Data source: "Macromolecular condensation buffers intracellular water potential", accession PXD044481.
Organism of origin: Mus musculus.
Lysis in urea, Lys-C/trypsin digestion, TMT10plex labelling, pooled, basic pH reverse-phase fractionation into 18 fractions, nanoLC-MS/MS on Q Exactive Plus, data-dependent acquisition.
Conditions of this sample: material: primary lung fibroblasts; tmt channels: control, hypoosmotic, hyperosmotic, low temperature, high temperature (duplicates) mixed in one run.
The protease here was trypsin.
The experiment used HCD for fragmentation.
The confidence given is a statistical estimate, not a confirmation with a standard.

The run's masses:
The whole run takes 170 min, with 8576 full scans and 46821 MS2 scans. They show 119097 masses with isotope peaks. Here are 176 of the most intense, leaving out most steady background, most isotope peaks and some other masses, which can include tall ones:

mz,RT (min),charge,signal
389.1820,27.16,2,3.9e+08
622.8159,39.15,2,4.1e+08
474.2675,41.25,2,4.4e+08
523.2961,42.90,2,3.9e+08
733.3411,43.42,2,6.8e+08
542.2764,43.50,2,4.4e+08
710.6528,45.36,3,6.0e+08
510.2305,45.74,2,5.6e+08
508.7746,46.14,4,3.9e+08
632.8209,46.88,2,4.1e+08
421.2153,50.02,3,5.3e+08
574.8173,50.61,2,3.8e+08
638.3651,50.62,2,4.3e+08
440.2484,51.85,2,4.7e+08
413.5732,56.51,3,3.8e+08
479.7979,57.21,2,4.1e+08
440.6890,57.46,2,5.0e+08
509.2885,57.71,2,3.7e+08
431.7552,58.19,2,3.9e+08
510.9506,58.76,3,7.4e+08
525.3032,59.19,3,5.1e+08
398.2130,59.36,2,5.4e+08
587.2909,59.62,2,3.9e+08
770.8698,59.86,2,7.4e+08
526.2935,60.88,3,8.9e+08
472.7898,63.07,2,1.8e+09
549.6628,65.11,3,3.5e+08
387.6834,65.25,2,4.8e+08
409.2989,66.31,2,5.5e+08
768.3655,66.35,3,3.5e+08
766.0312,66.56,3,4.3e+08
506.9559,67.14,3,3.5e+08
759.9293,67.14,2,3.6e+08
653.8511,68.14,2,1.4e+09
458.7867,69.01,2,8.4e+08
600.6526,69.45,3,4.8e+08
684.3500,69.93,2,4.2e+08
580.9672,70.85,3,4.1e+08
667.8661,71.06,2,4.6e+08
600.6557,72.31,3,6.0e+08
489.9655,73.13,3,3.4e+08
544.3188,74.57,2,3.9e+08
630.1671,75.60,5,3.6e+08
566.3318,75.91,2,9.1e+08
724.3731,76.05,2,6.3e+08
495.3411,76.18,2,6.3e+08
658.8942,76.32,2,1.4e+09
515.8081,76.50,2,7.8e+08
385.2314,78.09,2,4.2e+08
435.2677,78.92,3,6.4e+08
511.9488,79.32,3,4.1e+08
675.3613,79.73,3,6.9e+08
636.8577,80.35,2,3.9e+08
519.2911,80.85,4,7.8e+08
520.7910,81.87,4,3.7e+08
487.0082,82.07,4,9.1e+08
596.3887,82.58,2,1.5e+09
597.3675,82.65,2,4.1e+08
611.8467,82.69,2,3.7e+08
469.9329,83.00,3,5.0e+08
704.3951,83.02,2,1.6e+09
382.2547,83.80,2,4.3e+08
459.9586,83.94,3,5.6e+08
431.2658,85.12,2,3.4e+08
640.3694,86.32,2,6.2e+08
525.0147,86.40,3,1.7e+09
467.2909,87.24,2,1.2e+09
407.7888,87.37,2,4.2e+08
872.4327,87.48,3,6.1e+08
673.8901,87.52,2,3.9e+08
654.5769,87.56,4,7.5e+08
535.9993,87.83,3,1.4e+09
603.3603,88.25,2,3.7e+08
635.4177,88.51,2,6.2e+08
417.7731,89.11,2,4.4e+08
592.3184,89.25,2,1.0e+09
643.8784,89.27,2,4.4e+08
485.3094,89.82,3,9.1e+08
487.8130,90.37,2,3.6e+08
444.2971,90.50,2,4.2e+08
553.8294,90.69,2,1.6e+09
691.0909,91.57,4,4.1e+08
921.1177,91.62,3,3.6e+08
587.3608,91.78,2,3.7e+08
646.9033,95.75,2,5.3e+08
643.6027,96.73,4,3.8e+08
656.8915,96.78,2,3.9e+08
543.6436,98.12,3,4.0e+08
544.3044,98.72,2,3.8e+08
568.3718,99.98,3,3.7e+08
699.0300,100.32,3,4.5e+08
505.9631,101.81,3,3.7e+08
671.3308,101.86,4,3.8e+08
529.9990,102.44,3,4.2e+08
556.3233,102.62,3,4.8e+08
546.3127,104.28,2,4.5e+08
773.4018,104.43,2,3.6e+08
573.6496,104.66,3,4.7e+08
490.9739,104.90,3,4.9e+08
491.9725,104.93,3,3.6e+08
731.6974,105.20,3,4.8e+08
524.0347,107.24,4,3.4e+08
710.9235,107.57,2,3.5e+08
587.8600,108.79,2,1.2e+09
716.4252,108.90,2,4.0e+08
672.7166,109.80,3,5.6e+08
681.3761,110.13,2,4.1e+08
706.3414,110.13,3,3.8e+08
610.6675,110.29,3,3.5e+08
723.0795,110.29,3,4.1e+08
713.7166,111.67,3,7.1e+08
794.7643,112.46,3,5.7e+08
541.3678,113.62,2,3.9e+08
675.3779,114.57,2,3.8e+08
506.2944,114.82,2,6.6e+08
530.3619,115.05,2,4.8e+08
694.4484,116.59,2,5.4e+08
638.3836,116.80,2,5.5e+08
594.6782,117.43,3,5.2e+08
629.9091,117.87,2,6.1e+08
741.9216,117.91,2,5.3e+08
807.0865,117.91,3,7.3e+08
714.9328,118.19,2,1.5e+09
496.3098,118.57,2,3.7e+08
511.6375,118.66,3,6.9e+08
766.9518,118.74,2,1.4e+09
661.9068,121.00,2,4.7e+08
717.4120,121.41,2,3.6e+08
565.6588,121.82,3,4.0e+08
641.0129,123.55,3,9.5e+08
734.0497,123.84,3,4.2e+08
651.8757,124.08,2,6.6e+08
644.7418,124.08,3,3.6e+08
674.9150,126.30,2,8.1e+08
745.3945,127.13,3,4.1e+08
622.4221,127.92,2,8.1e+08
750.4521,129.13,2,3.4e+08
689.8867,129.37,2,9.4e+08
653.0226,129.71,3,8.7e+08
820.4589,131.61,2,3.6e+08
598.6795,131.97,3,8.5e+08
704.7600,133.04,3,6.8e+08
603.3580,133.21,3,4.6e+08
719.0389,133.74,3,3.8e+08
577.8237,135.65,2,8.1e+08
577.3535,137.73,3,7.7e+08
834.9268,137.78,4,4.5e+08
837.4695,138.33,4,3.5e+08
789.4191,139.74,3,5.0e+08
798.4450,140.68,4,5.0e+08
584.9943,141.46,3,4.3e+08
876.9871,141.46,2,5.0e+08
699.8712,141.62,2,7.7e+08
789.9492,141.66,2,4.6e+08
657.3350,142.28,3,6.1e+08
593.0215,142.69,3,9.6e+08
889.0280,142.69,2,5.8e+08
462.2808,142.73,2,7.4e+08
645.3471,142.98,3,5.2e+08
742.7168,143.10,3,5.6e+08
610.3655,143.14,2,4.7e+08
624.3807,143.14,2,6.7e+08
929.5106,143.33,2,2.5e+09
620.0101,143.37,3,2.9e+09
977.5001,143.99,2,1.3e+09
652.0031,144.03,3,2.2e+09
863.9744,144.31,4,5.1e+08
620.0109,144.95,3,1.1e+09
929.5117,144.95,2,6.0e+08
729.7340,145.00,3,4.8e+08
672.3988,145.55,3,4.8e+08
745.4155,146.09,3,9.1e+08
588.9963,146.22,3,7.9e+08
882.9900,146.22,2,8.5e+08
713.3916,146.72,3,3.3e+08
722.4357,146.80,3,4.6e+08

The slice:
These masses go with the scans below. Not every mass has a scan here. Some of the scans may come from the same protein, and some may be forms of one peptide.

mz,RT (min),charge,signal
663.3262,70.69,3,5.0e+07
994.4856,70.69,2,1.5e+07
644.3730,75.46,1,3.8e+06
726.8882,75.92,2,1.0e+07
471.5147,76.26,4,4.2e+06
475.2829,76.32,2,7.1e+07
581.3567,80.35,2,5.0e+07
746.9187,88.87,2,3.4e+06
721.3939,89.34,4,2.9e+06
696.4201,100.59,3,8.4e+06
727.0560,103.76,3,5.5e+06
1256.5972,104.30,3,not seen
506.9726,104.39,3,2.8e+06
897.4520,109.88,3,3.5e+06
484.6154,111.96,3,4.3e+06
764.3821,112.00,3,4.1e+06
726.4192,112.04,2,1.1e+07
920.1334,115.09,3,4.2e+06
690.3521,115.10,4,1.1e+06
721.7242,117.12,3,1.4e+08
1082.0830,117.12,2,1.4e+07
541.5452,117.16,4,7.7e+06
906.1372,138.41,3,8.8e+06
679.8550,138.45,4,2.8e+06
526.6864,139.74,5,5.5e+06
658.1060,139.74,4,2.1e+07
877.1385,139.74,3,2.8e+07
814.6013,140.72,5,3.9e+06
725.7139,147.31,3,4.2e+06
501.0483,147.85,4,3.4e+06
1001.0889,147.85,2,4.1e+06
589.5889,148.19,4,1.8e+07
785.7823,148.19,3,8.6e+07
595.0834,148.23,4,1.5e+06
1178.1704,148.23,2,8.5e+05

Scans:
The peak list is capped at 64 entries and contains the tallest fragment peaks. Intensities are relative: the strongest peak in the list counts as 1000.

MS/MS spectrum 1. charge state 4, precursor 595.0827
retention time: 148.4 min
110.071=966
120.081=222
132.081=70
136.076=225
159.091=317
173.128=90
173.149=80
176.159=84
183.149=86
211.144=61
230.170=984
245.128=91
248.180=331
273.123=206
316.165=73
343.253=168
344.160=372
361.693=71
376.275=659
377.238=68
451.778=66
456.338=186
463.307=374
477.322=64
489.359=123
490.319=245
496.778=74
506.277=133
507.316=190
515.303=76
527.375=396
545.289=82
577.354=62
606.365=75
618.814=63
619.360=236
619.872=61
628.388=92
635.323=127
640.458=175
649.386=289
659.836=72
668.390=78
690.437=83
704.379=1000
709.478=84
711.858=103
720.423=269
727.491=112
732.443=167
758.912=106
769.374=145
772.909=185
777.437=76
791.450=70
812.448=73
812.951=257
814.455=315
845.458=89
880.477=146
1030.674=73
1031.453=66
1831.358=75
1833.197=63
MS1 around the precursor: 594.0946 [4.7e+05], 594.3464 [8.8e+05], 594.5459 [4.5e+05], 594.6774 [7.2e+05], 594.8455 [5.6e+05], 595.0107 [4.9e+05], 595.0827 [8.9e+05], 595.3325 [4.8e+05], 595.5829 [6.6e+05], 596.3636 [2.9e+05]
Call: [TMT6plex]-LIALSIDSVEDHLAWSK[TMT6plex] with a sodium ion in place of a proton (+21.982 Da) (unlocalised)
Probability: 90%
Interpreted peaks: Imm-H (110.071) | Imm-W (159.091) | cleaved tag (230.170) | b1 (343.253) | y1 (376.275) | b2 (456.338) | y2 (463.307) | b3 (527.375) | y8 2+ (618.814) | b4 (640.458) | y3 (649.386) | y9-NH3 2+ (659.836) | b5-H2O (709.478) | y10 2+ (711.858) | y4 (720.423) | b5 (727.491) | y11 2+ (769.374) | b12 2+ (772.909)

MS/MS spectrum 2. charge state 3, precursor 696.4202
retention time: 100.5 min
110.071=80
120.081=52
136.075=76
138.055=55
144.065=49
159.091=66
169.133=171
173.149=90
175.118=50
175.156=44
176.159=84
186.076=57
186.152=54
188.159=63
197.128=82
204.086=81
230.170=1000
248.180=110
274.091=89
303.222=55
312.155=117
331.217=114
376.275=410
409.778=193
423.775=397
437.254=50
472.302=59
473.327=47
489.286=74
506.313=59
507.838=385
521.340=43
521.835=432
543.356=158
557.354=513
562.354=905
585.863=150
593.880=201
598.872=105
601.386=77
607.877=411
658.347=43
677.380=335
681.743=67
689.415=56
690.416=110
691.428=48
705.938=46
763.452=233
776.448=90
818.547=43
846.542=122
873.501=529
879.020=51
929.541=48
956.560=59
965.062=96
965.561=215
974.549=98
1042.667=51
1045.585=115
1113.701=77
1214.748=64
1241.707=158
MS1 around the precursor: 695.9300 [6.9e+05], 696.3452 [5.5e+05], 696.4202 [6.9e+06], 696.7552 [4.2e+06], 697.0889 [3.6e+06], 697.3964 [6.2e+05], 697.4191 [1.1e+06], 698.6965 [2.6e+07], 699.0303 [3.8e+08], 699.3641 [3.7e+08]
Call: [TMT6plex]-TGTK[TMT6plex]PVATPVDWK[TMT6plex]
Probability: 99%
Interpreted peaks: Imm-W (159.091) | int. PV-CO (169.133) | int. PV (197.128) | cleaved tag (230.170) | a1 (303.222) | int. PVD (312.155) | b1 (331.217) | y1 (376.275) | b4 2+ (423.775) | y5 2+ (437.254) | b5 2+ (472.302) | b3 (489.286) | b6 2+ (521.835) | b7 2+ (557.354) | y2 (562.354) | b8-H2O 2+ (598.872) | b8 2+ (607.877) | y3 (677.380) | precursor-H2O 3+ (690.416) | b10 2+ (705.938) | b11 2+ (763.452) | y4 (776.448) | a4 (818.547) | b4 (846.542) | y5 (873.501) | y12 2+ (879.020) | y6 (974.549) | b6 (1042.667) | y7 (1045.585) | b7 (1113.701) | b8 (1214.748) | y9 (1241.707)

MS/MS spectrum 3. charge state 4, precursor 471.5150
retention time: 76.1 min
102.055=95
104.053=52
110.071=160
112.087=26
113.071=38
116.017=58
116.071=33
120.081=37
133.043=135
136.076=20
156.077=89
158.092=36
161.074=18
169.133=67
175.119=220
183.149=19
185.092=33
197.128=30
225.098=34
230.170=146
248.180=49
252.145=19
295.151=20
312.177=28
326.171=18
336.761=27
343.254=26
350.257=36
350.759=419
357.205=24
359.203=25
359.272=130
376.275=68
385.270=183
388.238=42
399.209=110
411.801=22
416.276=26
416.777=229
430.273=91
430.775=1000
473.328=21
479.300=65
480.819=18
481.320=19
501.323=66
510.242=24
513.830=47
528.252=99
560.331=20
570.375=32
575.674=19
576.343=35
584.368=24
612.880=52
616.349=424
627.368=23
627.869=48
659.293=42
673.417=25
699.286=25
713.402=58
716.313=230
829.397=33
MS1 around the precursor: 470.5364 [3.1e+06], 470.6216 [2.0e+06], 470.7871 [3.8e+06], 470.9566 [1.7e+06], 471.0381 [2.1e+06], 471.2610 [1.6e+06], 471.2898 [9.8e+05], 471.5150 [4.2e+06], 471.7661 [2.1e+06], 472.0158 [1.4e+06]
Call: [TMT6plex]-IK[TMT6plex]C[Carbamidomethyl]PPIGMESHR
Probability: 99%
Interpreted peaks: Imm-E (102.055) | Imm-M (104.053) | Imm-H (110.071) | Imm-R-NH3 (112.087) | Imm-C(cam) (133.043) | y1-NH3 (158.092) | y1 (175.119) | int. SH (225.098) | cleaved tag (230.170) | y2-NH3 (295.151) | y2 (312.177) | b1 (343.254) | b2 2+ (350.759) | y3 (399.209) | b3 2+ (430.775) | b4 2+ (479.300) | y4-H2O (510.242) | y4 (528.252) | b6 2+ (584.368) | b7 2+ (612.880) | y5 (659.293) | y6-NH3 (699.286) | y6 (716.313) | y7 (829.397)

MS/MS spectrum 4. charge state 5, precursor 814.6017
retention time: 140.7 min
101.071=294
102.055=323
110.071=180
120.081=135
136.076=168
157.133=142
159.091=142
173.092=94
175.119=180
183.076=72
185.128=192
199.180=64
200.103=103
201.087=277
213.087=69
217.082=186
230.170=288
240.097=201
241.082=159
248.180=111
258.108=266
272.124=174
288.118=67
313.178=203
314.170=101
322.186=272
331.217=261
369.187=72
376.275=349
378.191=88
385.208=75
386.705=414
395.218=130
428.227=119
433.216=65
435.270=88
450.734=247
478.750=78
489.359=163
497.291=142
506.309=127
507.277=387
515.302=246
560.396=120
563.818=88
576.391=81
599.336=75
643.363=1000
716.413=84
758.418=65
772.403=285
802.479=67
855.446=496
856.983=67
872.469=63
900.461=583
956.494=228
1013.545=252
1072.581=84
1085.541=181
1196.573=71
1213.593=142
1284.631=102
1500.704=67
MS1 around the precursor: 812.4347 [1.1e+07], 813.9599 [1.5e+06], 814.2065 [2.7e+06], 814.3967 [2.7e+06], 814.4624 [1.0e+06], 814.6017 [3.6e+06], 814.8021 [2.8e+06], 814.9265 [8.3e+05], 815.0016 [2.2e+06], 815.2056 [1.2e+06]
Call: [TMT6plex]-TPSQEQLLAEALAAARGEDDDGVSEAQETPDHAIFR isolated at M+2
Probability: 90%
Interpreted peaks: Imm-Q (101.071) | Imm-E (102.055) | Imm-H (110.071) | Imm-F (120.081) | int. LA-CO (157.133) | int. AE-CO (173.092) | y1 (175.119) | int. AE-H2O (183.076) | int. LA (185.128) | int. AQ (200.103) | int. AE (201.087) | int. PD (213.087) | int. SE (217.082) | cleaved tag (230.170) | int. QE-H2O (240.097) | int. QE (258.108) | int. AEA (272.124) | int. SEA (288.118) | int. LAE (314.170) | y2 (322.186) | b1 (331.217) | int. LAEA (385.208) | y7 2+ (428.227) | y3 (435.270) | y8 2+ (478.750) | b3-H2O (497.291) | y4 (506.309) | b3 (515.302) | b4 (643.363) | b5 (772.403) | y7 (855.446) | a6 (872.469) | b6 (900.461) | y8 (956.494) | b7 (1013.545) | y9 (1085.541) | y10-NH3 (1196.573) | y10 (1213.593) | y11 (1284.631) | y13 (1500.704)

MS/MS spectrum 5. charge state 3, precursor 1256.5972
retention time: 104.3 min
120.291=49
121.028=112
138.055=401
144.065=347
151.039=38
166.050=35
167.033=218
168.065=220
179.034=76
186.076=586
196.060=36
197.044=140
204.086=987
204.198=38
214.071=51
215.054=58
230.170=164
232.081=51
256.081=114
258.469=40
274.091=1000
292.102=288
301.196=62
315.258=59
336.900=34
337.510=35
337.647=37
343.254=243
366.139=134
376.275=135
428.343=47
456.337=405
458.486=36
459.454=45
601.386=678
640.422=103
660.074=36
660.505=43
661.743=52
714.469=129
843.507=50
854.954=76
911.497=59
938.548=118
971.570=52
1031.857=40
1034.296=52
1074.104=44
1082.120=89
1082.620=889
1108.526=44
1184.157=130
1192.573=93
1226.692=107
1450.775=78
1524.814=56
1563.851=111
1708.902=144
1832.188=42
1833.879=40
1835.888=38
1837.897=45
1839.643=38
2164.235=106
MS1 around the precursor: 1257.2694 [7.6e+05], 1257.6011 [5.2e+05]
Call: [TMT6plex]-LLPSPSNPSAQELPQK[TMT6plex] with O-linked sugar of composition HexNAc2Hex2NeuAc3 (+1603.551 Da) (unlocalised)
Probability: 90%
Interpreted peaks: HexNAc fragment (138.055) | HexNAc fragment (144.065) | HexNAc-2H2O (168.065) | HexNAc-H2O (186.076) | HexNAc (204.086) | cleaved tag (230.170) | NeuAc-H2O (274.091) | NeuAc (292.102) | y3 2+ (301.196) | a1 (315.258) | b1 (343.254) | HexHexNAc (366.139) | y1 (376.275) | a2 (428.343) | b2 (456.337) | y3 (601.386) | b4 (640.422) | y4 (714.469) | y5 (843.507) | y14 2+ (854.954) | y15 2+ (911.497) | b7 (938.548) | y6 (971.570) | Y0 2+ (1082.620) | Y1 2+ (1184.157) | y9 (1226.692) | b12 (1450.775) | y12 (1524.814) | b13 (1563.851) | y14 (1708.902) | Y0 (2164.235)

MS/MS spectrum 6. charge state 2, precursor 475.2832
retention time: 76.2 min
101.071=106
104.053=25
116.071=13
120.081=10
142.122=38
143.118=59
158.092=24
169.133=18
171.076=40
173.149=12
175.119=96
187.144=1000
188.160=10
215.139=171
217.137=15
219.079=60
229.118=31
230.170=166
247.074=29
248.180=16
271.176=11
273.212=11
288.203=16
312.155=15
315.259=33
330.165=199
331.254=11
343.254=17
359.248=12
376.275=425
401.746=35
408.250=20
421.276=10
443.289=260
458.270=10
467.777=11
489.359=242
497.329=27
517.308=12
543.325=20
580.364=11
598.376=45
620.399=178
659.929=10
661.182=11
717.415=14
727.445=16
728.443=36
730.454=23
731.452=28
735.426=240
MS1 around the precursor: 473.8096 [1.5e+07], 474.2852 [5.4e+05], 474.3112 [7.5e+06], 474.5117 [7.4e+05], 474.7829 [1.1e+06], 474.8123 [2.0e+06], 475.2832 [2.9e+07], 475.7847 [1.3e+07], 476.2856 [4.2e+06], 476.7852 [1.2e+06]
Call: no peptide assigned

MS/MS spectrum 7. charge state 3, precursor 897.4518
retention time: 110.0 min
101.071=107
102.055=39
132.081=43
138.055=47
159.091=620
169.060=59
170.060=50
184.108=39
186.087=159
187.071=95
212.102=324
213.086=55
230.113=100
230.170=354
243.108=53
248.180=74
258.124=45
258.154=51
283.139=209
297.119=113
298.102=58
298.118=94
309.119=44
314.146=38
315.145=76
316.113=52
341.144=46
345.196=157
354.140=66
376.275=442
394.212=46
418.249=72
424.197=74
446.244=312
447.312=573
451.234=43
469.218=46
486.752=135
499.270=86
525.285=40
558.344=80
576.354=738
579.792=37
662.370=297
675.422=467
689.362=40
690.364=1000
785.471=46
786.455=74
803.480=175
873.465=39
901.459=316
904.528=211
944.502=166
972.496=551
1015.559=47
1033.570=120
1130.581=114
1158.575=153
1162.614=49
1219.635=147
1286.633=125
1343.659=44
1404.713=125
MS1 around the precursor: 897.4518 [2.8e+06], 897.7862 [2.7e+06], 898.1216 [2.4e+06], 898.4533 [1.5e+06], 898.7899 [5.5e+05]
Call: [TMT6plex]-DTPFPNAWQGQGEETQVEAK[TMT6plex]
Probability: 99%
Interpreted peaks: Imm-Q (101.071) | Imm-E (102.055) | Imm-W (159.091) | int. GE-H2O (169.060) | int. PN-CO (184.108) | int. NA (186.087) | int. GE (187.071) | int. PN (212.102) | int. TQ (230.113) | cleaved tag (230.170) | int. GQG (243.108) | int. AW (258.124) | int. PNA (283.139) | int. GEE-H2O (298.102) | int. QGQ (314.146) | int. WQ (315.145) | int. GEE (316.113) | b1 (345.196) | y1 (376.275) | a2 (418.249) | b2 (446.244) | y2 (447.312) | int. PNAW (469.218) | b3-H2O (525.285) | y3-H2O (558.344) | y3 (576.354) | a4 (662.370) | y4 (675.422) | b4 (690.364) | y5-H2O (785.471) | y5-NH3 (786.455) | y5 (803.480) | a6 (873.465) | b6 (901.459) | y6 (904.528) | a7 (944.502) | b7 (972.496) | y7-H2O (1015.559) | y7 (1033.570) | a8 (1130.581) | b8 (1158.575) | y8 (1162.614) | y9 (1219.635) | b9 (1286.633) | b10 (1343.659) | y11 (1404.713)

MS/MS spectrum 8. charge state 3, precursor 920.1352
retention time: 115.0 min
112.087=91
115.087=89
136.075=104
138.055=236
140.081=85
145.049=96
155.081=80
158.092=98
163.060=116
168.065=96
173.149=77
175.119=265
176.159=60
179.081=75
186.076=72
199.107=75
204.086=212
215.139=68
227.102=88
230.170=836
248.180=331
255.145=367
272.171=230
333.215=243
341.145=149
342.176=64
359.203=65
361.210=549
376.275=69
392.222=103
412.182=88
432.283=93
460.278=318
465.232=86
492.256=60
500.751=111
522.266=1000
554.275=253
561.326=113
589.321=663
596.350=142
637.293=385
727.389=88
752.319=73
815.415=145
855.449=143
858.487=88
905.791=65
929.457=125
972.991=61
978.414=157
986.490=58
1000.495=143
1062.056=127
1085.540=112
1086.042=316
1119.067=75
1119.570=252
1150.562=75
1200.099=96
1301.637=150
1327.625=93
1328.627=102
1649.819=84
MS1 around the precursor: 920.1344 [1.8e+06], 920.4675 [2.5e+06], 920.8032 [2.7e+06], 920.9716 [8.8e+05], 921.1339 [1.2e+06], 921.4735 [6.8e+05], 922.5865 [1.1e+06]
Call: [TMT6plex]-MVEPENAVTITPLRPEDDYSPR
Probability: 99%
Interpreted peaks: Imm-R-NH3 (112.087) | Imm-Y (136.075) | y1-NH3 (158.092) | y1 (175.119) | int. TP (199.107) | int. TI (215.139) | int. EP (227.102) | cleaved tag (230.170) | y2-NH3 (255.145) | y2 (272.171) | a1 (333.215) | int. PEN (341.145) | y3-NH3 (342.176) | y3 (359.203) | b1 (361.210) | int. PENA (412.182) | a2 (432.283) | b2 (460.278) | y4 (522.266) | a3 (561.326) | b3 (589.321) | y5 (637.293) | y6 (752.319) | b5 (815.415) | b6 (929.457) | y8 (978.414) | b7 (1000.495) | y19 2+ (1085.540) | b18 2+ (1119.067) | y11-NH3 (1327.625) | y11-NH3 isotope (1328.627)

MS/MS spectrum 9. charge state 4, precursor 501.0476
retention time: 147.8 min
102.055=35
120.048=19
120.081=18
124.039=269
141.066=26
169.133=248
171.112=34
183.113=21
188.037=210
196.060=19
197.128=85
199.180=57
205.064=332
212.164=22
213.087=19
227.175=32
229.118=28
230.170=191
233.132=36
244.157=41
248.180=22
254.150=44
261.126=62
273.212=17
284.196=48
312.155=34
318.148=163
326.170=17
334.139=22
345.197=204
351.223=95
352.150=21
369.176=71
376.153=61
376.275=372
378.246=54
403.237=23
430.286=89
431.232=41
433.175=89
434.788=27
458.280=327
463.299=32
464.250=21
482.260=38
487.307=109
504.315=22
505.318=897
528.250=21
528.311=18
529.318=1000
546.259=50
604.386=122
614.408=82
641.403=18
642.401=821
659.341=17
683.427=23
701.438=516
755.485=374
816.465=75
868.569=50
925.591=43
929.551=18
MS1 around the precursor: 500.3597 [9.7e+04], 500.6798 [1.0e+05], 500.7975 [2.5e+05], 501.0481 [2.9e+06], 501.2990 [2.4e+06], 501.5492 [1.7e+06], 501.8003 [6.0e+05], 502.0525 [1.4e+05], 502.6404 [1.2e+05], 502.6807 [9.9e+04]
Call: [TMT6plex]-DLAILLGM[Oxidation]LDPVEK[TMT6plex]
Probability: 99%
Interpreted peaks: Imm-E (102.055) | int. PV-CO (169.133) | int. LG (171.112) | int. PV (197.128) | int. IL-CO (199.180) | int. GM[Oxidation] (205.064) | int. DP (213.087) | int. IL (227.175) | int. LD (229.118) | cleaved tag (230.170) | int. M[Oxidation]L-CO (233.132) | y2-H2O 2+ (244.157) | int. M[Oxidation]L (261.126) | int. LLG (284.196) | int. DPV (312.155) | int. LGM[Oxidation] (318.148) | int. LDP (326.170) | b1 (345.197) | y4 2+ (351.223) | int. M[Oxidation]LD (376.153) | y1 (376.275) | a2 (430.286) | int. LLGM[Oxidation] (431.232) | int. GM[Oxidation]LD (433.175) | b2 (458.280) | y2-H2O (487.307) | y2 (505.318) | b3 (529.318) | y3 (604.386) | a4 (614.408) | b4 (642.401) | y4-H2O (683.427) | y4 (701.438) | b5 (755.485) | y5 (816.465) | b6 (868.569) | b7 (925.591) | y6 (929.551)

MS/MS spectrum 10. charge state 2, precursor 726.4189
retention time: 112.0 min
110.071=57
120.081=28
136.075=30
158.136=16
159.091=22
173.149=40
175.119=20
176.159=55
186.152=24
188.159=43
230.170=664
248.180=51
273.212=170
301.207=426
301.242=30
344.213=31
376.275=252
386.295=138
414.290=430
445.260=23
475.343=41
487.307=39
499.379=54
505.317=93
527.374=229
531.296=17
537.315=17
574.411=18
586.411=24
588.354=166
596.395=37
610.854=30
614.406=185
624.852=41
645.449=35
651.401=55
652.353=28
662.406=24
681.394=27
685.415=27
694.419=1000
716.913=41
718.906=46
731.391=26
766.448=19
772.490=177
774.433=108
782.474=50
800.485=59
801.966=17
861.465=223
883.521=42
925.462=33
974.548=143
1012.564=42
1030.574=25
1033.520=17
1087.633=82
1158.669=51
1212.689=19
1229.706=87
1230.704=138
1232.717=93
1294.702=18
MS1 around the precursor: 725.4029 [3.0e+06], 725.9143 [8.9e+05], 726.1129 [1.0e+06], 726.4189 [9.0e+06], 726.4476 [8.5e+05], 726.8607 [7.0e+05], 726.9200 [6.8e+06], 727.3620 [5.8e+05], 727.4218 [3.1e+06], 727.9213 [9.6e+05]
Call: [TMT6plex]-AIISWM[Oxidation]EK[TMT6plex]
Probability: 99%
Interpreted peaks: Imm-W (159.091) | cleaved tag (230.170) | a1 (273.212) | b1 (301.207) | y1 (376.275) | a2 (386.295) | b2 (414.290) | y2-H2O (487.307) | a3 (499.379) | y2 (505.317) | b3 (527.374) | a4 (586.411) | y3-CH4SO (588.354) | b4-H2O (596.395) | b4 (614.406) | y3 (652.353) | precursor-CH4SO 2+ (694.419) | a5 (772.490) | y4-CH4SO (774.433) | b5-H2O (782.474) | b5 (800.485) | y5-CH4SO (861.465) | b6-CH4SO (883.521) | y5 (925.462) | y6-CH4SO (974.548) | b7-CH4SO (1012.564) | y7-CH4SO (1087.633)

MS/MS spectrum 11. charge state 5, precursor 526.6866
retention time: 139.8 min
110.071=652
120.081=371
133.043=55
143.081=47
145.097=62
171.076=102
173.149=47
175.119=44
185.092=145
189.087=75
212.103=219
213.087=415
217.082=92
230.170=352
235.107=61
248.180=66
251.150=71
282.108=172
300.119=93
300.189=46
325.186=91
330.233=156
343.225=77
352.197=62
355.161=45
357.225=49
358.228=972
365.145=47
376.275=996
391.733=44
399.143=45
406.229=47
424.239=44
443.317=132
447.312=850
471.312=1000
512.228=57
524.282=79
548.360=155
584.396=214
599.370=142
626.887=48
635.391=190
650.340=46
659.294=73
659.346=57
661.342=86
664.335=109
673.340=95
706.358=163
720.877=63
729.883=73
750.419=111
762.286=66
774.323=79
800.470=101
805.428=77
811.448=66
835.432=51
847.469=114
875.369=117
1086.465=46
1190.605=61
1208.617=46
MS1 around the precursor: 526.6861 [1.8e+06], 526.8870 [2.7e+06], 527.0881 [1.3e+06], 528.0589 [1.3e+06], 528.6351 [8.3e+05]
Call: [TMT6plex]-QLLTDFC[Carbamidomethyl]THLPNLPDSTAK[TMT6plex]
Probability: 99%
Interpreted peaks: Imm-H (110.071) | Imm-F (120.081) | Imm-C(cam) (133.043) | int. ST-H2O (171.076) | int. PD-CO (185.092) | int. ST (189.087) | int. PN (212.103) | int. PD (213.087) | int. TD (217.082) | cleaved tag (230.170) | int. HL (251.150) | int. PDS-H2O (282.108) | int. PDS (300.119) | int. LPN (325.186) | a1 (330.233) | int. THL (352.197) | b1 (358.228) | y1 (376.275) | int. C[Carbamidomethyl]TH (399.143) | y6 2+ (424.239) | a2 (443.317) | y2 (447.312) | b2 (471.312) | int. C[Carbamidomethyl]THL (512.228) | y3 (548.360) | b3 (584.396) | y4 (635.391) | b9-H2O 2+ (664.335) | b9 2+ (673.340) | b10-H2O 2+ (720.877) | b10 2+ (729.883) | y5 (750.419) | b5 (800.470) | b12 2+ (835.432) | y6 (847.469) | b8-H2O (1190.605) | b8 (1208.617)

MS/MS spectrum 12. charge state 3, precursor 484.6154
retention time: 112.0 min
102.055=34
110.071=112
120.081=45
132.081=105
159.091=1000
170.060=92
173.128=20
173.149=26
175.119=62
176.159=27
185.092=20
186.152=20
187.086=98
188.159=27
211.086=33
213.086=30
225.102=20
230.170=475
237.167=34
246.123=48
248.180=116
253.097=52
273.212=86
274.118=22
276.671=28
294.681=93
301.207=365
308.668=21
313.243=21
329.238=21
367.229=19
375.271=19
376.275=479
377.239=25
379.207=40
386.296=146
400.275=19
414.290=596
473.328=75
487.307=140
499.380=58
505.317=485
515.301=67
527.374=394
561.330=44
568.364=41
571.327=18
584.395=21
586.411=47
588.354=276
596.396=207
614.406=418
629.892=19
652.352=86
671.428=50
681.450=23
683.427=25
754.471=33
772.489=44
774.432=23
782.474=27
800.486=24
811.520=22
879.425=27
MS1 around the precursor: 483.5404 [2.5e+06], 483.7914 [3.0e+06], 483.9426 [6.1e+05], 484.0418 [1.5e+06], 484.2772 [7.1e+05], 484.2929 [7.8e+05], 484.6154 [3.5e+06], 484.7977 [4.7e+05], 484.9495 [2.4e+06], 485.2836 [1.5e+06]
The same neutral mass as scan 10, at another charge and at about the same time. Shared peaks include scan 10's b1, b2, b3, b4, b5, y1, y2 and y3.
Call: [TMT6plex]-AIISWM[Oxidation]EK[TMT6plex]
Probability: 99%
Interpreted peaks: Imm-E (102.055) | Imm-W (159.091) | cleaved tag (230.170) | int. SW-CO (246.123) | a1 (273.212) | int. SW (274.118) | b1 (301.207) | y1 (376.275) | a2 (386.296) | b2 (414.290) | y2-H2O (487.307) | a3 (499.380) | y2 (505.317) | b3 (527.374) | a4 (586.411) | y3-CH4SO (588.354) | b4-H2O (596.396) | b4 (614.406) | y3 (652.352) | a5 (772.489) | y4-CH4SO (774.432) | b5-H2O (782.474) | b5 (800.486)

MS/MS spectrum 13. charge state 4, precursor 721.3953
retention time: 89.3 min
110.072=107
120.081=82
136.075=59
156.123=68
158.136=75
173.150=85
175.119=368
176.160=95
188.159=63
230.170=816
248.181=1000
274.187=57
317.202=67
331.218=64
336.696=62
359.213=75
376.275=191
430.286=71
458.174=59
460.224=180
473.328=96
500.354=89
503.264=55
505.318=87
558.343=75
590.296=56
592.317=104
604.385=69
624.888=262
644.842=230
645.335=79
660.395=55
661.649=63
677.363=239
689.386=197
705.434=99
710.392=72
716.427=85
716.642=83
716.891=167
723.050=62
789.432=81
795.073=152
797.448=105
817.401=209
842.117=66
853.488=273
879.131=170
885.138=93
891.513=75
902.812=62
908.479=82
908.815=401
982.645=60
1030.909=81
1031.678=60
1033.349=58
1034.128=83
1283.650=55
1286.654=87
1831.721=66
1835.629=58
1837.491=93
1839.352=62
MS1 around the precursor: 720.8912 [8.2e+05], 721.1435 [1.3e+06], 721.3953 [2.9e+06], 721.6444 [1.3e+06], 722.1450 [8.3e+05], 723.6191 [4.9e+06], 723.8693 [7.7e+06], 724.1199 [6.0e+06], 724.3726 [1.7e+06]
Call: [TMT6plex]-EGSSPK[TMT6plex]EDTEDK[TMT6plex]WTVEK[TMT6plex] isolated at M+1
Probability: 99%
Interpreted peaks: cleaved tag (230.170) | a1 (331.218) | b1 (359.213) | y1 (376.275) | b3 (503.264) | y2 (505.318) | b4 (590.296) | y3 (604.385) | y6 2+ (624.888) | b8 2+ (644.842) | y4 (705.434) | precursor-H2O 4+ (716.642) | precursor-NH3 4+ (716.891) | y9 2+ (797.448) | b11 2+ (817.401) | y5 (891.513)

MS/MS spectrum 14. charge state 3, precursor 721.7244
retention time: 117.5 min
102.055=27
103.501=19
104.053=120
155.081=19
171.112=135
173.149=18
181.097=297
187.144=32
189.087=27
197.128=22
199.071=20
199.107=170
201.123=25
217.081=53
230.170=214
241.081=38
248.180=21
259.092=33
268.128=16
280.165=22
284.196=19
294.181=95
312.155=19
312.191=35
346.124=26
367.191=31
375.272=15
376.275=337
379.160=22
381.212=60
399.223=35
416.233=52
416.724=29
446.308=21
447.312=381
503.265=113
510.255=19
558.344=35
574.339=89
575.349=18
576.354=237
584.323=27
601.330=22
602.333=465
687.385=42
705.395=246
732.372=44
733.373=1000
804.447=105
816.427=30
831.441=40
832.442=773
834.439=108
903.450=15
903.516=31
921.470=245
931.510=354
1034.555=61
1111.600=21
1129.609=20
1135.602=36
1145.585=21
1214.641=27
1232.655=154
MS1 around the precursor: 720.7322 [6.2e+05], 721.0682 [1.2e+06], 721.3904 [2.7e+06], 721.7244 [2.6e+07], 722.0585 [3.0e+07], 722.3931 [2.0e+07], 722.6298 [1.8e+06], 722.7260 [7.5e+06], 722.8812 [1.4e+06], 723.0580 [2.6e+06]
Call: [TMT6plex]-GESVMVVPTLSEEEAK[TMT6plex]
Probability: 99%
Interpreted peaks: Imm-E (102.055) | Imm-M (104.053) | int. PT-CO (171.112) | int. PT-H2O (181.097) | int. ES-CO (189.087) | int. VP (197.128) | int. ES-H2O (199.071) | int. PT (199.107) | int. LS (201.123) | int. ES (217.081) | cleaved tag (230.170) | int. EE-H2O (241.081) | int. EE (259.092) | y3-NH3 2+ (280.165) | int. PTL-H2O (294.181) | int. PTL (312.191) | int. SEE (346.124) | y1 (376.275) | int. PTLS (399.223) | b2 (416.233) | y2 (447.312) | b3 (503.265) | y3-H2O (558.344) | a4 (574.339) | y3 (576.354) | b4-H2O (584.323) | b4 (602.333) | y4-H2O (687.385) | y4 (705.395) | b5 (733.373) | a6 (804.447) | y5-H2O (816.427) | b6 (832.442) | y5 (834.439) | a7 (903.516) | y6 (921.470) | b7 (931.510) | y7 (1034.555) | b9-H2O (1111.600) | b9 (1129.609) | y8 (1135.602) | y9-H2O (1214.641) | y9 (1232.655)

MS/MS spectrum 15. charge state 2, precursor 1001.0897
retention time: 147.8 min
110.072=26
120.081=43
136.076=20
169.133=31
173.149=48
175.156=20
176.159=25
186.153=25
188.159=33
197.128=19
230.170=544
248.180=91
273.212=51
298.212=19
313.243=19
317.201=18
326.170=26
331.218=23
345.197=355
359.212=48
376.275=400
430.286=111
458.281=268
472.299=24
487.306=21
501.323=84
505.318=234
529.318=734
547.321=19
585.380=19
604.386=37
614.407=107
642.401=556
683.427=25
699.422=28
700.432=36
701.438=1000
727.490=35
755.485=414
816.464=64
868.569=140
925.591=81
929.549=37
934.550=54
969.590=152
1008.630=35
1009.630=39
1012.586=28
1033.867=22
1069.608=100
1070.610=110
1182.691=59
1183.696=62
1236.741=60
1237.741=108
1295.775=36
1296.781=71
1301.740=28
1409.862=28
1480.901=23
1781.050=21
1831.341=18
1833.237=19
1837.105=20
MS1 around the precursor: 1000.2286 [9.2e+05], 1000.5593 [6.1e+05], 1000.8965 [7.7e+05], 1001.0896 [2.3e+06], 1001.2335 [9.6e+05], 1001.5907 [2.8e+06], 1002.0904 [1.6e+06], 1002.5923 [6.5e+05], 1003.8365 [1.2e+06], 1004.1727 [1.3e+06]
The same neutral mass as scan 9, in a different charge state and at about the same time. Recurring here: that scan's b6, b7, y1, y2, y3, y4, y5 and y6.
Call: [TMT6plex]-DLAILLGM[Oxidation]LDPVEK[TMT6plex]
Probability: 99%
Interpreted peaks: int. PV-CO (169.133) | int. PV (197.128) | cleaved tag (230.170) | int. LAI (298.212) | a1 (317.201) | int. LDP (326.170) | b1 (345.197) | y1 (376.275) | a2 (430.286) | b2 (458.281) | y2-H2O (487.306) | a3 (501.323) | y2 (505.318) | b3 (529.318) | y3 (604.386) | a4 (614.407) | b4 (642.401) | y4-H2O (683.427) | y4 (701.438) | a5 (727.490) | b5 (755.485) | y5 (816.464) | b6 (868.569) | b7 (925.591) | y6 (929.549) | b8-CH4SO (1008.630) | b8-CH4SO isotope (1009.630) | y7-CH4SO (1012.586) | y8-CH4SO (1069.608) | y8-CH4SO isotope (1070.610) | y9-CH4SO (1182.691) | y9-CH4SO isotope (1183.696) | b10-CH4SO (1236.741) | y10-CH4SO (1295.775)

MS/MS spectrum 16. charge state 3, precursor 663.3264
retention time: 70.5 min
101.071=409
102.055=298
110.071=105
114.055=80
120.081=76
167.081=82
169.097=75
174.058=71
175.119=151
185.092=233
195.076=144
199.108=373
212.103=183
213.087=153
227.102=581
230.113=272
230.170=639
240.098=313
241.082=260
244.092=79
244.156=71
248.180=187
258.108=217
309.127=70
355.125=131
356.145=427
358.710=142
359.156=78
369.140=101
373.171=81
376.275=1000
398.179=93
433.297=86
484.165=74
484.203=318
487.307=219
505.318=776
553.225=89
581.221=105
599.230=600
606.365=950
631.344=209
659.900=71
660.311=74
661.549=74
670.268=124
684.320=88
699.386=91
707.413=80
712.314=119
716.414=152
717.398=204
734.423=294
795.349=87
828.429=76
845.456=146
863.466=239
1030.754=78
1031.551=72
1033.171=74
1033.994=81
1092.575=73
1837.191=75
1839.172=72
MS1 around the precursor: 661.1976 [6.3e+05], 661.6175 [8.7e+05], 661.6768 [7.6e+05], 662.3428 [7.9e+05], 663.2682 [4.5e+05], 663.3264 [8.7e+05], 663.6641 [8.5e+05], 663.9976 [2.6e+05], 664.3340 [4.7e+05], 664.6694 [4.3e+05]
Call: [Acetyl]-AAPEEQDLTQEQTEK[TMT6plex]
Probability: 99%
Interpreted peaks: Imm-Q (101.071) | Imm-E (102.055) | b1 (114.055) | b2-H2O (167.081) | b2 (185.092) | cleaved tag (230.170) | y2-H2O 2+ (244.156) | int. PEE (356.145) | y4-H2O 2+ (358.710) | int. TQE (359.156) | y1 (376.275) | int. PEEQ (484.203) | y2-H2O (487.307) | y2 (505.318) | int. PEEQD (599.230) | y3 (606.365) | int. PEEQDL (712.314) | y4-H2O (716.414) | y4-NH3 (717.398) | y4 (734.423) | y5-H2O (845.456) | y5 (863.466) | y7 (1092.575)

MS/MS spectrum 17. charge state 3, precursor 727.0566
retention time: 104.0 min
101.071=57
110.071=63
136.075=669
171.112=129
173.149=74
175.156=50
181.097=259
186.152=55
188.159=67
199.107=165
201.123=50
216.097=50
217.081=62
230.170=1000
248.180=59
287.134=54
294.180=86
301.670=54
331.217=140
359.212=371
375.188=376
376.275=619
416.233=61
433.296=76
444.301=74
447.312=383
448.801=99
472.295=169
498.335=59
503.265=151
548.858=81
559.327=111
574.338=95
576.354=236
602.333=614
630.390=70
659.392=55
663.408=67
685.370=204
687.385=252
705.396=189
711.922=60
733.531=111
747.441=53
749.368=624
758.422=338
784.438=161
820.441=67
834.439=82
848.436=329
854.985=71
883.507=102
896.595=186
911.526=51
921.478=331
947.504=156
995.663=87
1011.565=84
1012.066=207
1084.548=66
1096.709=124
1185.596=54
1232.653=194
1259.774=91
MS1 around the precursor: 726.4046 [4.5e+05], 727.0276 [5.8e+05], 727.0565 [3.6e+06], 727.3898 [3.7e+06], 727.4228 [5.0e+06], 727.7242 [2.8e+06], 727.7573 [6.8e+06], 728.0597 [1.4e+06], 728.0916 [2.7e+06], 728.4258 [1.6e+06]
Relative to scan 14, the neutral mass is about 16.00 Da heavier. Recurring here: that scan's b4, y1, y2, y3, y4, y5, y6 and y9. Moved by the same mass: scan 14's b5 to 749.368, b6 to 848.436, b7 to 947.504.
Call: [TMT6plex]-GESVM[Oxidation]VVPTLSEEEAK[TMT6plex]
Probability: 99%
Interpreted peaks: cleaved tag (230.170) | y1 (376.275) | b2 (416.233) | y2 (447.312) | b3 (503.265) | y3-NH3 (559.327) | a4 (574.338) | y3 (576.354) | b4 (602.333) | b5-CH4SO (685.370) | y4-H2O (687.385) | y4 (705.396) | b5 (749.368) | b6-CH4SO (784.438) | a6 (820.441) | y5 (834.439) | b6 (848.436) | b7-CH4SO (883.507) | y6 (921.478) | b7 (947.504) | y9 (1232.653)

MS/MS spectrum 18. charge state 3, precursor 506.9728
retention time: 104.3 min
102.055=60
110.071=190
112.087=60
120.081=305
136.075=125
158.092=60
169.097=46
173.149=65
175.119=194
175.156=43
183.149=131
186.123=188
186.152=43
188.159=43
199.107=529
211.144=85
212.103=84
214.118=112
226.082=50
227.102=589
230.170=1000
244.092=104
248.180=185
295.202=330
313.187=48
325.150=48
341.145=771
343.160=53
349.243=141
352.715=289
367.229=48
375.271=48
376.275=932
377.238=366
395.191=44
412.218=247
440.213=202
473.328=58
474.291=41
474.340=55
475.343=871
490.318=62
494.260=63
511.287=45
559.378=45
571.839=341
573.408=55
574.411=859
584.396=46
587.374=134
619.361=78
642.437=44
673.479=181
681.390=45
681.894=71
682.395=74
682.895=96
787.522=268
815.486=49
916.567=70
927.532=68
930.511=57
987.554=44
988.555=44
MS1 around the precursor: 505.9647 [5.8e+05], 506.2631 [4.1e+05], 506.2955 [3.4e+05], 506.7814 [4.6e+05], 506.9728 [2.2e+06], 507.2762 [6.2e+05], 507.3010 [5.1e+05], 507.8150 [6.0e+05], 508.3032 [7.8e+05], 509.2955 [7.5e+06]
Call: [TMT6plex]-FPIIDDK[TMT6plex]GR
Probability: 99%
Interpreted peaks: Imm-R-NH3 (112.087) | Imm-F (120.081) | y1-NH3 (158.092) | y1 (175.119) | cleaved tag (230.170) | y3 2+ (295.202) | a1 (349.243) | y4 2+ (352.715) | b1 (377.238) | b2 (474.291) | a3 (559.378) | y8 2+ (571.839) | b3 (587.374) | b5 (815.486) | b6 (930.511)

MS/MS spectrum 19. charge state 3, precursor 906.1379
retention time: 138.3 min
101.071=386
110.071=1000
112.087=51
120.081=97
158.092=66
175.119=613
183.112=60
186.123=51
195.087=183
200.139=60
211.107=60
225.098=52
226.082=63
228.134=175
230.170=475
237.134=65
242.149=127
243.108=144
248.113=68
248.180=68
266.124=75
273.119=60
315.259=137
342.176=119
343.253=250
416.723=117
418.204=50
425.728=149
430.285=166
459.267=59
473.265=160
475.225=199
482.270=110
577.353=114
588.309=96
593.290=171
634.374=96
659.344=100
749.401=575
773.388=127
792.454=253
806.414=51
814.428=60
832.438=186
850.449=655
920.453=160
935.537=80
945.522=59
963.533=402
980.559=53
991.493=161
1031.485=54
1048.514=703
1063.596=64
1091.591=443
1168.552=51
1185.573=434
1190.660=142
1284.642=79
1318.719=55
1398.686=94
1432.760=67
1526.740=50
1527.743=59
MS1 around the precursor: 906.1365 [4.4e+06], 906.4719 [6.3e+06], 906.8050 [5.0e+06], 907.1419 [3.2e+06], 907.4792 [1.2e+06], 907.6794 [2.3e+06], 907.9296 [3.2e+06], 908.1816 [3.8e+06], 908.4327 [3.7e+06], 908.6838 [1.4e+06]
Call: [TMT6plex]-LSFGDTLQVQNVHGAFNALGGADR
Probability: 99%
Interpreted peaks: Imm-Q (101.071) | Imm-H (110.071) | Imm-R-NH3 (112.087) | Imm-F (120.081) | y1-NH3 (158.092) | y1 (175.119) | int. HG (195.087) | int. QV-CO (200.139) | int. QV (228.134) | cleaved tag (230.170) | int. VH (237.134) | int. LQ (242.149) | int. QN (243.108) | int. HGA (266.124) | y2-NH3 (273.119) | a1 (315.259) | int. VQN (342.176) | b1 (343.253) | y4 (418.204) | b2 (430.285) | y5 (475.225) | b3 (577.353) | y6 (588.309) | y12 2+ (593.290) | b4 (634.374) | y7 (659.344) | b5 (749.401) | y8 (773.388) | b6-H2O (832.438) | b6 (850.449) | y9 (920.453) | a7 (935.537) | b7-H2O (945.522) | b7 (963.533) | y10 (991.493) | y11-NH3 (1031.485) | y11 (1048.514) | a8 (1063.596) | b8 (1091.591) | y12-NH3 (1168.552) | y12 (1185.573) | b9 (1190.660) | y13 (1284.642) | b10 (1318.719) | y14 (1398.686) | b11 (1432.760) | y15 (1526.740) | y15 isotope (1527.743)

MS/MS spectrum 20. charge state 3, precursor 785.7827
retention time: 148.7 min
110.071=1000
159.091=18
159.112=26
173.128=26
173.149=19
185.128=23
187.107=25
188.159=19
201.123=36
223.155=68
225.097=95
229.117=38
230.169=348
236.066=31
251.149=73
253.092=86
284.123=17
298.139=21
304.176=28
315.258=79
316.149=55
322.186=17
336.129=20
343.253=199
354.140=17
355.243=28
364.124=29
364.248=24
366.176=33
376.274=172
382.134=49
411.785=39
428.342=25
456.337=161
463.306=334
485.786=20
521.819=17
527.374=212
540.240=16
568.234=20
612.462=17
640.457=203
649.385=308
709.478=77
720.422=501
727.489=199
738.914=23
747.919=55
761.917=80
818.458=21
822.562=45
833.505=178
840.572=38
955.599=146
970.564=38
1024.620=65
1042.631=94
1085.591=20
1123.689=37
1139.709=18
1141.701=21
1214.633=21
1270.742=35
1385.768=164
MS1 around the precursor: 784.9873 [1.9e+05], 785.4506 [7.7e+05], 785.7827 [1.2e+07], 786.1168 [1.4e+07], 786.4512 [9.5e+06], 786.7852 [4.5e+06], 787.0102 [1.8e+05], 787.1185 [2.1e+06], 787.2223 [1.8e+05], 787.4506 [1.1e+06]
Relative to scan 1, this peptide measures about 21.98 Da lighter. Shared peaks include that scan's b2, b3, b4, b5, y1, y2, y3 and y4. Moved by the same mass, divided by the ion's charge: that scan's b12 2+ to 761.917.
Call: [TMT6plex]-LIALSIDSVEDHLAWSK[TMT6plex]
Probability: 99%
Interpreted peaks: Imm-H (110.071) | Imm-W (159.091) | int. SV-CO (159.112) | int. LS-CO (173.128) | int. IA (185.128) | int. SV (187.107) | int. LS (201.123) | y2-H2O 2+ (223.155) | int. DH-CO (225.097) | int. ID (229.117) | cleaved tag (230.169) | int. HL (251.149) | int. DH (253.092) | int. SID-H2O (298.139) | a1 (315.258) | int. SID (316.149) | int. HLA (322.186) | b1 (343.253) | int. EDH-H2O (364.124) | int. DHL (366.176) | y1 (376.274) | int. EDH (382.134) | a2 (428.342) | b2 (456.337) | y2 (463.306) | y6 2+ (485.786) | b3 (527.374) | a4 (612.462) | b4 (640.457) | y3 (649.385) | b5-H2O (709.478) | y4 (720.422) | b5 (727.489) | b12 2+ (761.917) | b13 2+ (818.458) | b6-H2O (822.562) | y5 (833.505) | b6 (840.572) | b7 (955.599) | y6 (970.564) | b8-H2O (1024.620) | b8 (1042.631) | y7 (1085.591) | b9-H2O (1123.689) | b9 (1141.701) | y8 (1214.633) | b10 (1270.742) | b11 (1385.768)

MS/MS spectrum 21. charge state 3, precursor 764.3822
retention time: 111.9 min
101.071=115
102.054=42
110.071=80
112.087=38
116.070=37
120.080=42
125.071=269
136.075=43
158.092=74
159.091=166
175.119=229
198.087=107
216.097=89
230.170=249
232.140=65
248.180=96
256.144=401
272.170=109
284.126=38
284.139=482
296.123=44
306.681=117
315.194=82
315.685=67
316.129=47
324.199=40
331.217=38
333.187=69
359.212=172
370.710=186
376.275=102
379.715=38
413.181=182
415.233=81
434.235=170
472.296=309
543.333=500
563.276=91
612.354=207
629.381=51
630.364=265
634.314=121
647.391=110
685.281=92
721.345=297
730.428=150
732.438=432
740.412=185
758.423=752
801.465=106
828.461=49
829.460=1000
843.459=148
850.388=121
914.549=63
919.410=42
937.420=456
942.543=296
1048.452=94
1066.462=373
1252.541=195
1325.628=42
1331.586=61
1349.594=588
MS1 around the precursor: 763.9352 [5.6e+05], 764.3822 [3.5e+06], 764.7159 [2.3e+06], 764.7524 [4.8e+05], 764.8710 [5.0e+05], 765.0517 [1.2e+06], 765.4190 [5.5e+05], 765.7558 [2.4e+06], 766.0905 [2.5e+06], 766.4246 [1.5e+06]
Call: [TMT6plex]-ELASQALPWESESAETTGR
Probability: 99%
Interpreted peaks: Imm-Q (101.071) | Imm-E (102.054) | Imm-R-NH3 (112.087) | y1-NH3 (158.092) | Imm-W (159.091) | y1 (175.119) | int. SQ-H2O (198.087) | int. SQ (216.097) | cleaved tag (230.170) | y2 (232.140) | int. PW-CO (256.144) | int. PW (284.139) | int. WE (316.129) | a1 (331.217) | y3 (333.187) | b1 (359.212) | int. PWE (413.181) | y4 (434.235) | b2 (472.296) | b3 (543.333) | y5 (563.276) | b4-H2O (612.354) | b4 (630.364) | y6 (634.314) | y7 (721.345) | a5 (730.428) | b5-H2O (740.412) | b5 (758.423) | a6 (801.465) | b6 (829.460) | y8 (850.388) | a7 (914.549) | y9-H2O (919.410) | y9 (937.420) | b7 (942.543) | y10-H2O (1048.452) | y10 (1066.462) | y11 (1252.541) | y12-H2O (1331.586) | y12 (1349.594)

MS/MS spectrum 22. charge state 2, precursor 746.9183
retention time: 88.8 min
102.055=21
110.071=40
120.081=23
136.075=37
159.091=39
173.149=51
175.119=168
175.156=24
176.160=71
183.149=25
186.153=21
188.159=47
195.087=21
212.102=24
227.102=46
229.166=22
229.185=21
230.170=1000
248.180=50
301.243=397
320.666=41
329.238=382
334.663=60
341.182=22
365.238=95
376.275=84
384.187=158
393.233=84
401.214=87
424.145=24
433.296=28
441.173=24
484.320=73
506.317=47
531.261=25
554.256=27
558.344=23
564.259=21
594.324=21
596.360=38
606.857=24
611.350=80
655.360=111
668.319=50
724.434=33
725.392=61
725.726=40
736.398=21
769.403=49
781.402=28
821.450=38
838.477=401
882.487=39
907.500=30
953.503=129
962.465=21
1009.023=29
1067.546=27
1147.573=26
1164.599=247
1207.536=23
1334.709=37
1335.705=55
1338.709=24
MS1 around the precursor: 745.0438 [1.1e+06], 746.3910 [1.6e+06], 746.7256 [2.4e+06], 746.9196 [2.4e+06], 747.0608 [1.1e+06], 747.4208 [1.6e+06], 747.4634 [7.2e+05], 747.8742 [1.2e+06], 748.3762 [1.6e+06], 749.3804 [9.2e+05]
Call: [TMT6plex]-VPNN[Deamidated]NLPIPER
Probability: 99%
Interpreted peaks: Imm-E (102.055) | y1 (175.119) | int. PN (212.102) | int. PE (227.102) | cleaved tag (230.170) | a1 (301.243) | b1 (329.238) | y3-NH3 (384.187) | y3 (401.214) | int. PNN[Deamidated]N (441.173) | int. PNN[Deamidated]NL (554.256) | y5-NH3 (594.324) | y5 (611.350) | b4 (655.360) | y6 (724.434) | b5 (769.403) | y7-NH3 (821.450) | y7 (838.477) | b6 (882.487) | y8 (953.503) | y9 (1067.546) | y10-NH3 (1147.573) | y10 (1164.599)

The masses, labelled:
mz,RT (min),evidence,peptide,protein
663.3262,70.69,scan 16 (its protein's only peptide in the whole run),[Acetyl]-AAPEEQDLTQEQTEK[TMT6plex],Faf2 (rests on one peptide)
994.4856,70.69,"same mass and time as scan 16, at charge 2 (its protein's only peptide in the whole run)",[Acetyl]-AAPEEQDLTQEQTEK[TMT6plex],Faf2 (rests on one peptide)
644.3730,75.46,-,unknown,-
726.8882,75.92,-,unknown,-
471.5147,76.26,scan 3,[TMT6plex]-IK[TMT6plex]C[Carbamidomethyl]PPIGMESHR,Aebp1
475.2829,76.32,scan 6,unknown,-
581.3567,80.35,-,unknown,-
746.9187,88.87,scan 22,[TMT6plex]-VPNN[Deamidated]NLPIPER,Aebp1
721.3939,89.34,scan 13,[TMT6plex]-EGSSPK[TMT6plex]EDTEDK[TMT6plex]WTVEK[TMT6plex] isolated at M+1,Aebp1
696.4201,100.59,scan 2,[TMT6plex]-TGTK[TMT6plex]PVATPVDWK[TMT6plex],Prdx6
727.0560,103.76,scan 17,[TMT6plex]-GESVM[Oxidation]VVPTLSEEEAK[TMT6plex],Prdx6
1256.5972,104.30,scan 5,[TMT6plex]-LLPSPSNPSAQELPQK[TMT6plex] with O-linked sugar of composition HexNAc2Hex2NeuAc3 (+1603.551 Da); the site is not settled,Aebp1
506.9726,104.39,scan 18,[TMT6plex]-FPIIDDK[TMT6plex]GR,Prdx6
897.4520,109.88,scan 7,[TMT6plex]-DTPFPNAWQGQGEETQVEAK[TMT6plex],Aebp1
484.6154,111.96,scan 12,[TMT6plex]-AIISWM[Oxidation]EK[TMT6plex],Aebp1
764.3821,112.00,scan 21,[TMT6plex]-ELASQALPWESESAETTGR,Scrib
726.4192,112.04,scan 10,[TMT6plex]-AIISWM[Oxidation]EK[TMT6plex],Aebp1
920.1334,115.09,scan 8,[TMT6plex]-MVEPENAVTITPLRPEDDYSPR,Scrib
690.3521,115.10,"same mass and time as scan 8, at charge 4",[TMT6plex]-MVEPENAVTITPLRPEDDYSPR,Scrib
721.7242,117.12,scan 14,[TMT6plex]-GESVMVVPTLSEEEAK[TMT6plex],Prdx6
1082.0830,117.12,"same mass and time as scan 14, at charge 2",[TMT6plex]-GESVMVVPTLSEEEAK[TMT6plex],Prdx6
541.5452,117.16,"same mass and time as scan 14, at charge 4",[TMT6plex]-GESVMVVPTLSEEEAK[TMT6plex],Prdx6
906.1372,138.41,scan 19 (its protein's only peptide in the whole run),[TMT6plex]-LSFGDTLQVQNVHGAFNALGGADR,Ergic1 (rests on one peptide)
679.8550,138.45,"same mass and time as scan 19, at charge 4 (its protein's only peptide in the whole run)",[TMT6plex]-LSFGDTLQVQNVHGAFNALGGADR,Ergic1 (rests on one peptide)
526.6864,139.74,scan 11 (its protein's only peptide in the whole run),[TMT6plex]-QLLTDFC[Carbamidomethyl]THLPNLPDSTAK[TMT6plex],Cops4 (rests on one peptide)
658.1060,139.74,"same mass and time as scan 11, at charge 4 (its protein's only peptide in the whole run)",[TMT6plex]-QLLTDFC[Carbamidomethyl]THLPNLPDSTAK[TMT6plex],Cops4 (rests on one peptide)
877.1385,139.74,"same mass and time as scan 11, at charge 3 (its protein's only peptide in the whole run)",[TMT6plex]-QLLTDFC[Carbamidomethyl]THLPNLPDSTAK[TMT6plex],Cops4 (rests on one peptide)
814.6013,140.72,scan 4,[TMT6plex]-TPSQEQLLAEALAAARGEDDDGVSEAQETPDHAIFR isolated at M+2,Aebp1
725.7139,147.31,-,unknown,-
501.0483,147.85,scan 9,[TMT6plex]-DLAILLGM[Oxidation]LDPVEK[TMT6plex],Prdx6
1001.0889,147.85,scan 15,[TMT6plex]-DLAILLGM[Oxidation]LDPVEK[TMT6plex],Prdx6
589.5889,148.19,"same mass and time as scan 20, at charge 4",[TMT6plex]-LIALSIDSVEDHLAWSK[TMT6plex],Prdx6
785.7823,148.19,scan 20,[TMT6plex]-LIALSIDSVEDHLAWSK[TMT6plex],Prdx6
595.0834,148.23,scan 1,"[TMT6plex]-LIALSIDSVEDHLAWSK[TMT6plex], carrying a sodium ion in place of a proton (+21.982 Da) at an undetermined site",Prdx6
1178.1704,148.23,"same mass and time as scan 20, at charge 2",[TMT6plex]-LIALSIDSVEDHLAWSK[TMT6plex],Prdx6

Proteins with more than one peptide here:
- Scans 1, 2, 9, 14, 15, 17, 18 and 20: 5 peptides of Peroxiredoxin-6 (Prdx6, O08709). These scans cover residues 68-84, 100-122, 170-182 and 184-199 of its 224 residues.
- Scans 3, 4, 5, 7, 10, 12, 13 and 22: 7 peptides of Adipocyte enhancer-binding protein 1 (Aebp1, Q640N1). These scans cover residues 179-194, 196-215, 335-351, 374-385, 713-723, 737-744 and 769-804 of its 1128 residues.
- Scans 8 and 21: 2 peptides of Protein scribble homolog (Scrib, Q80U72). These scans cover residues 802-823 and 1227-1245 of its 1665 residues.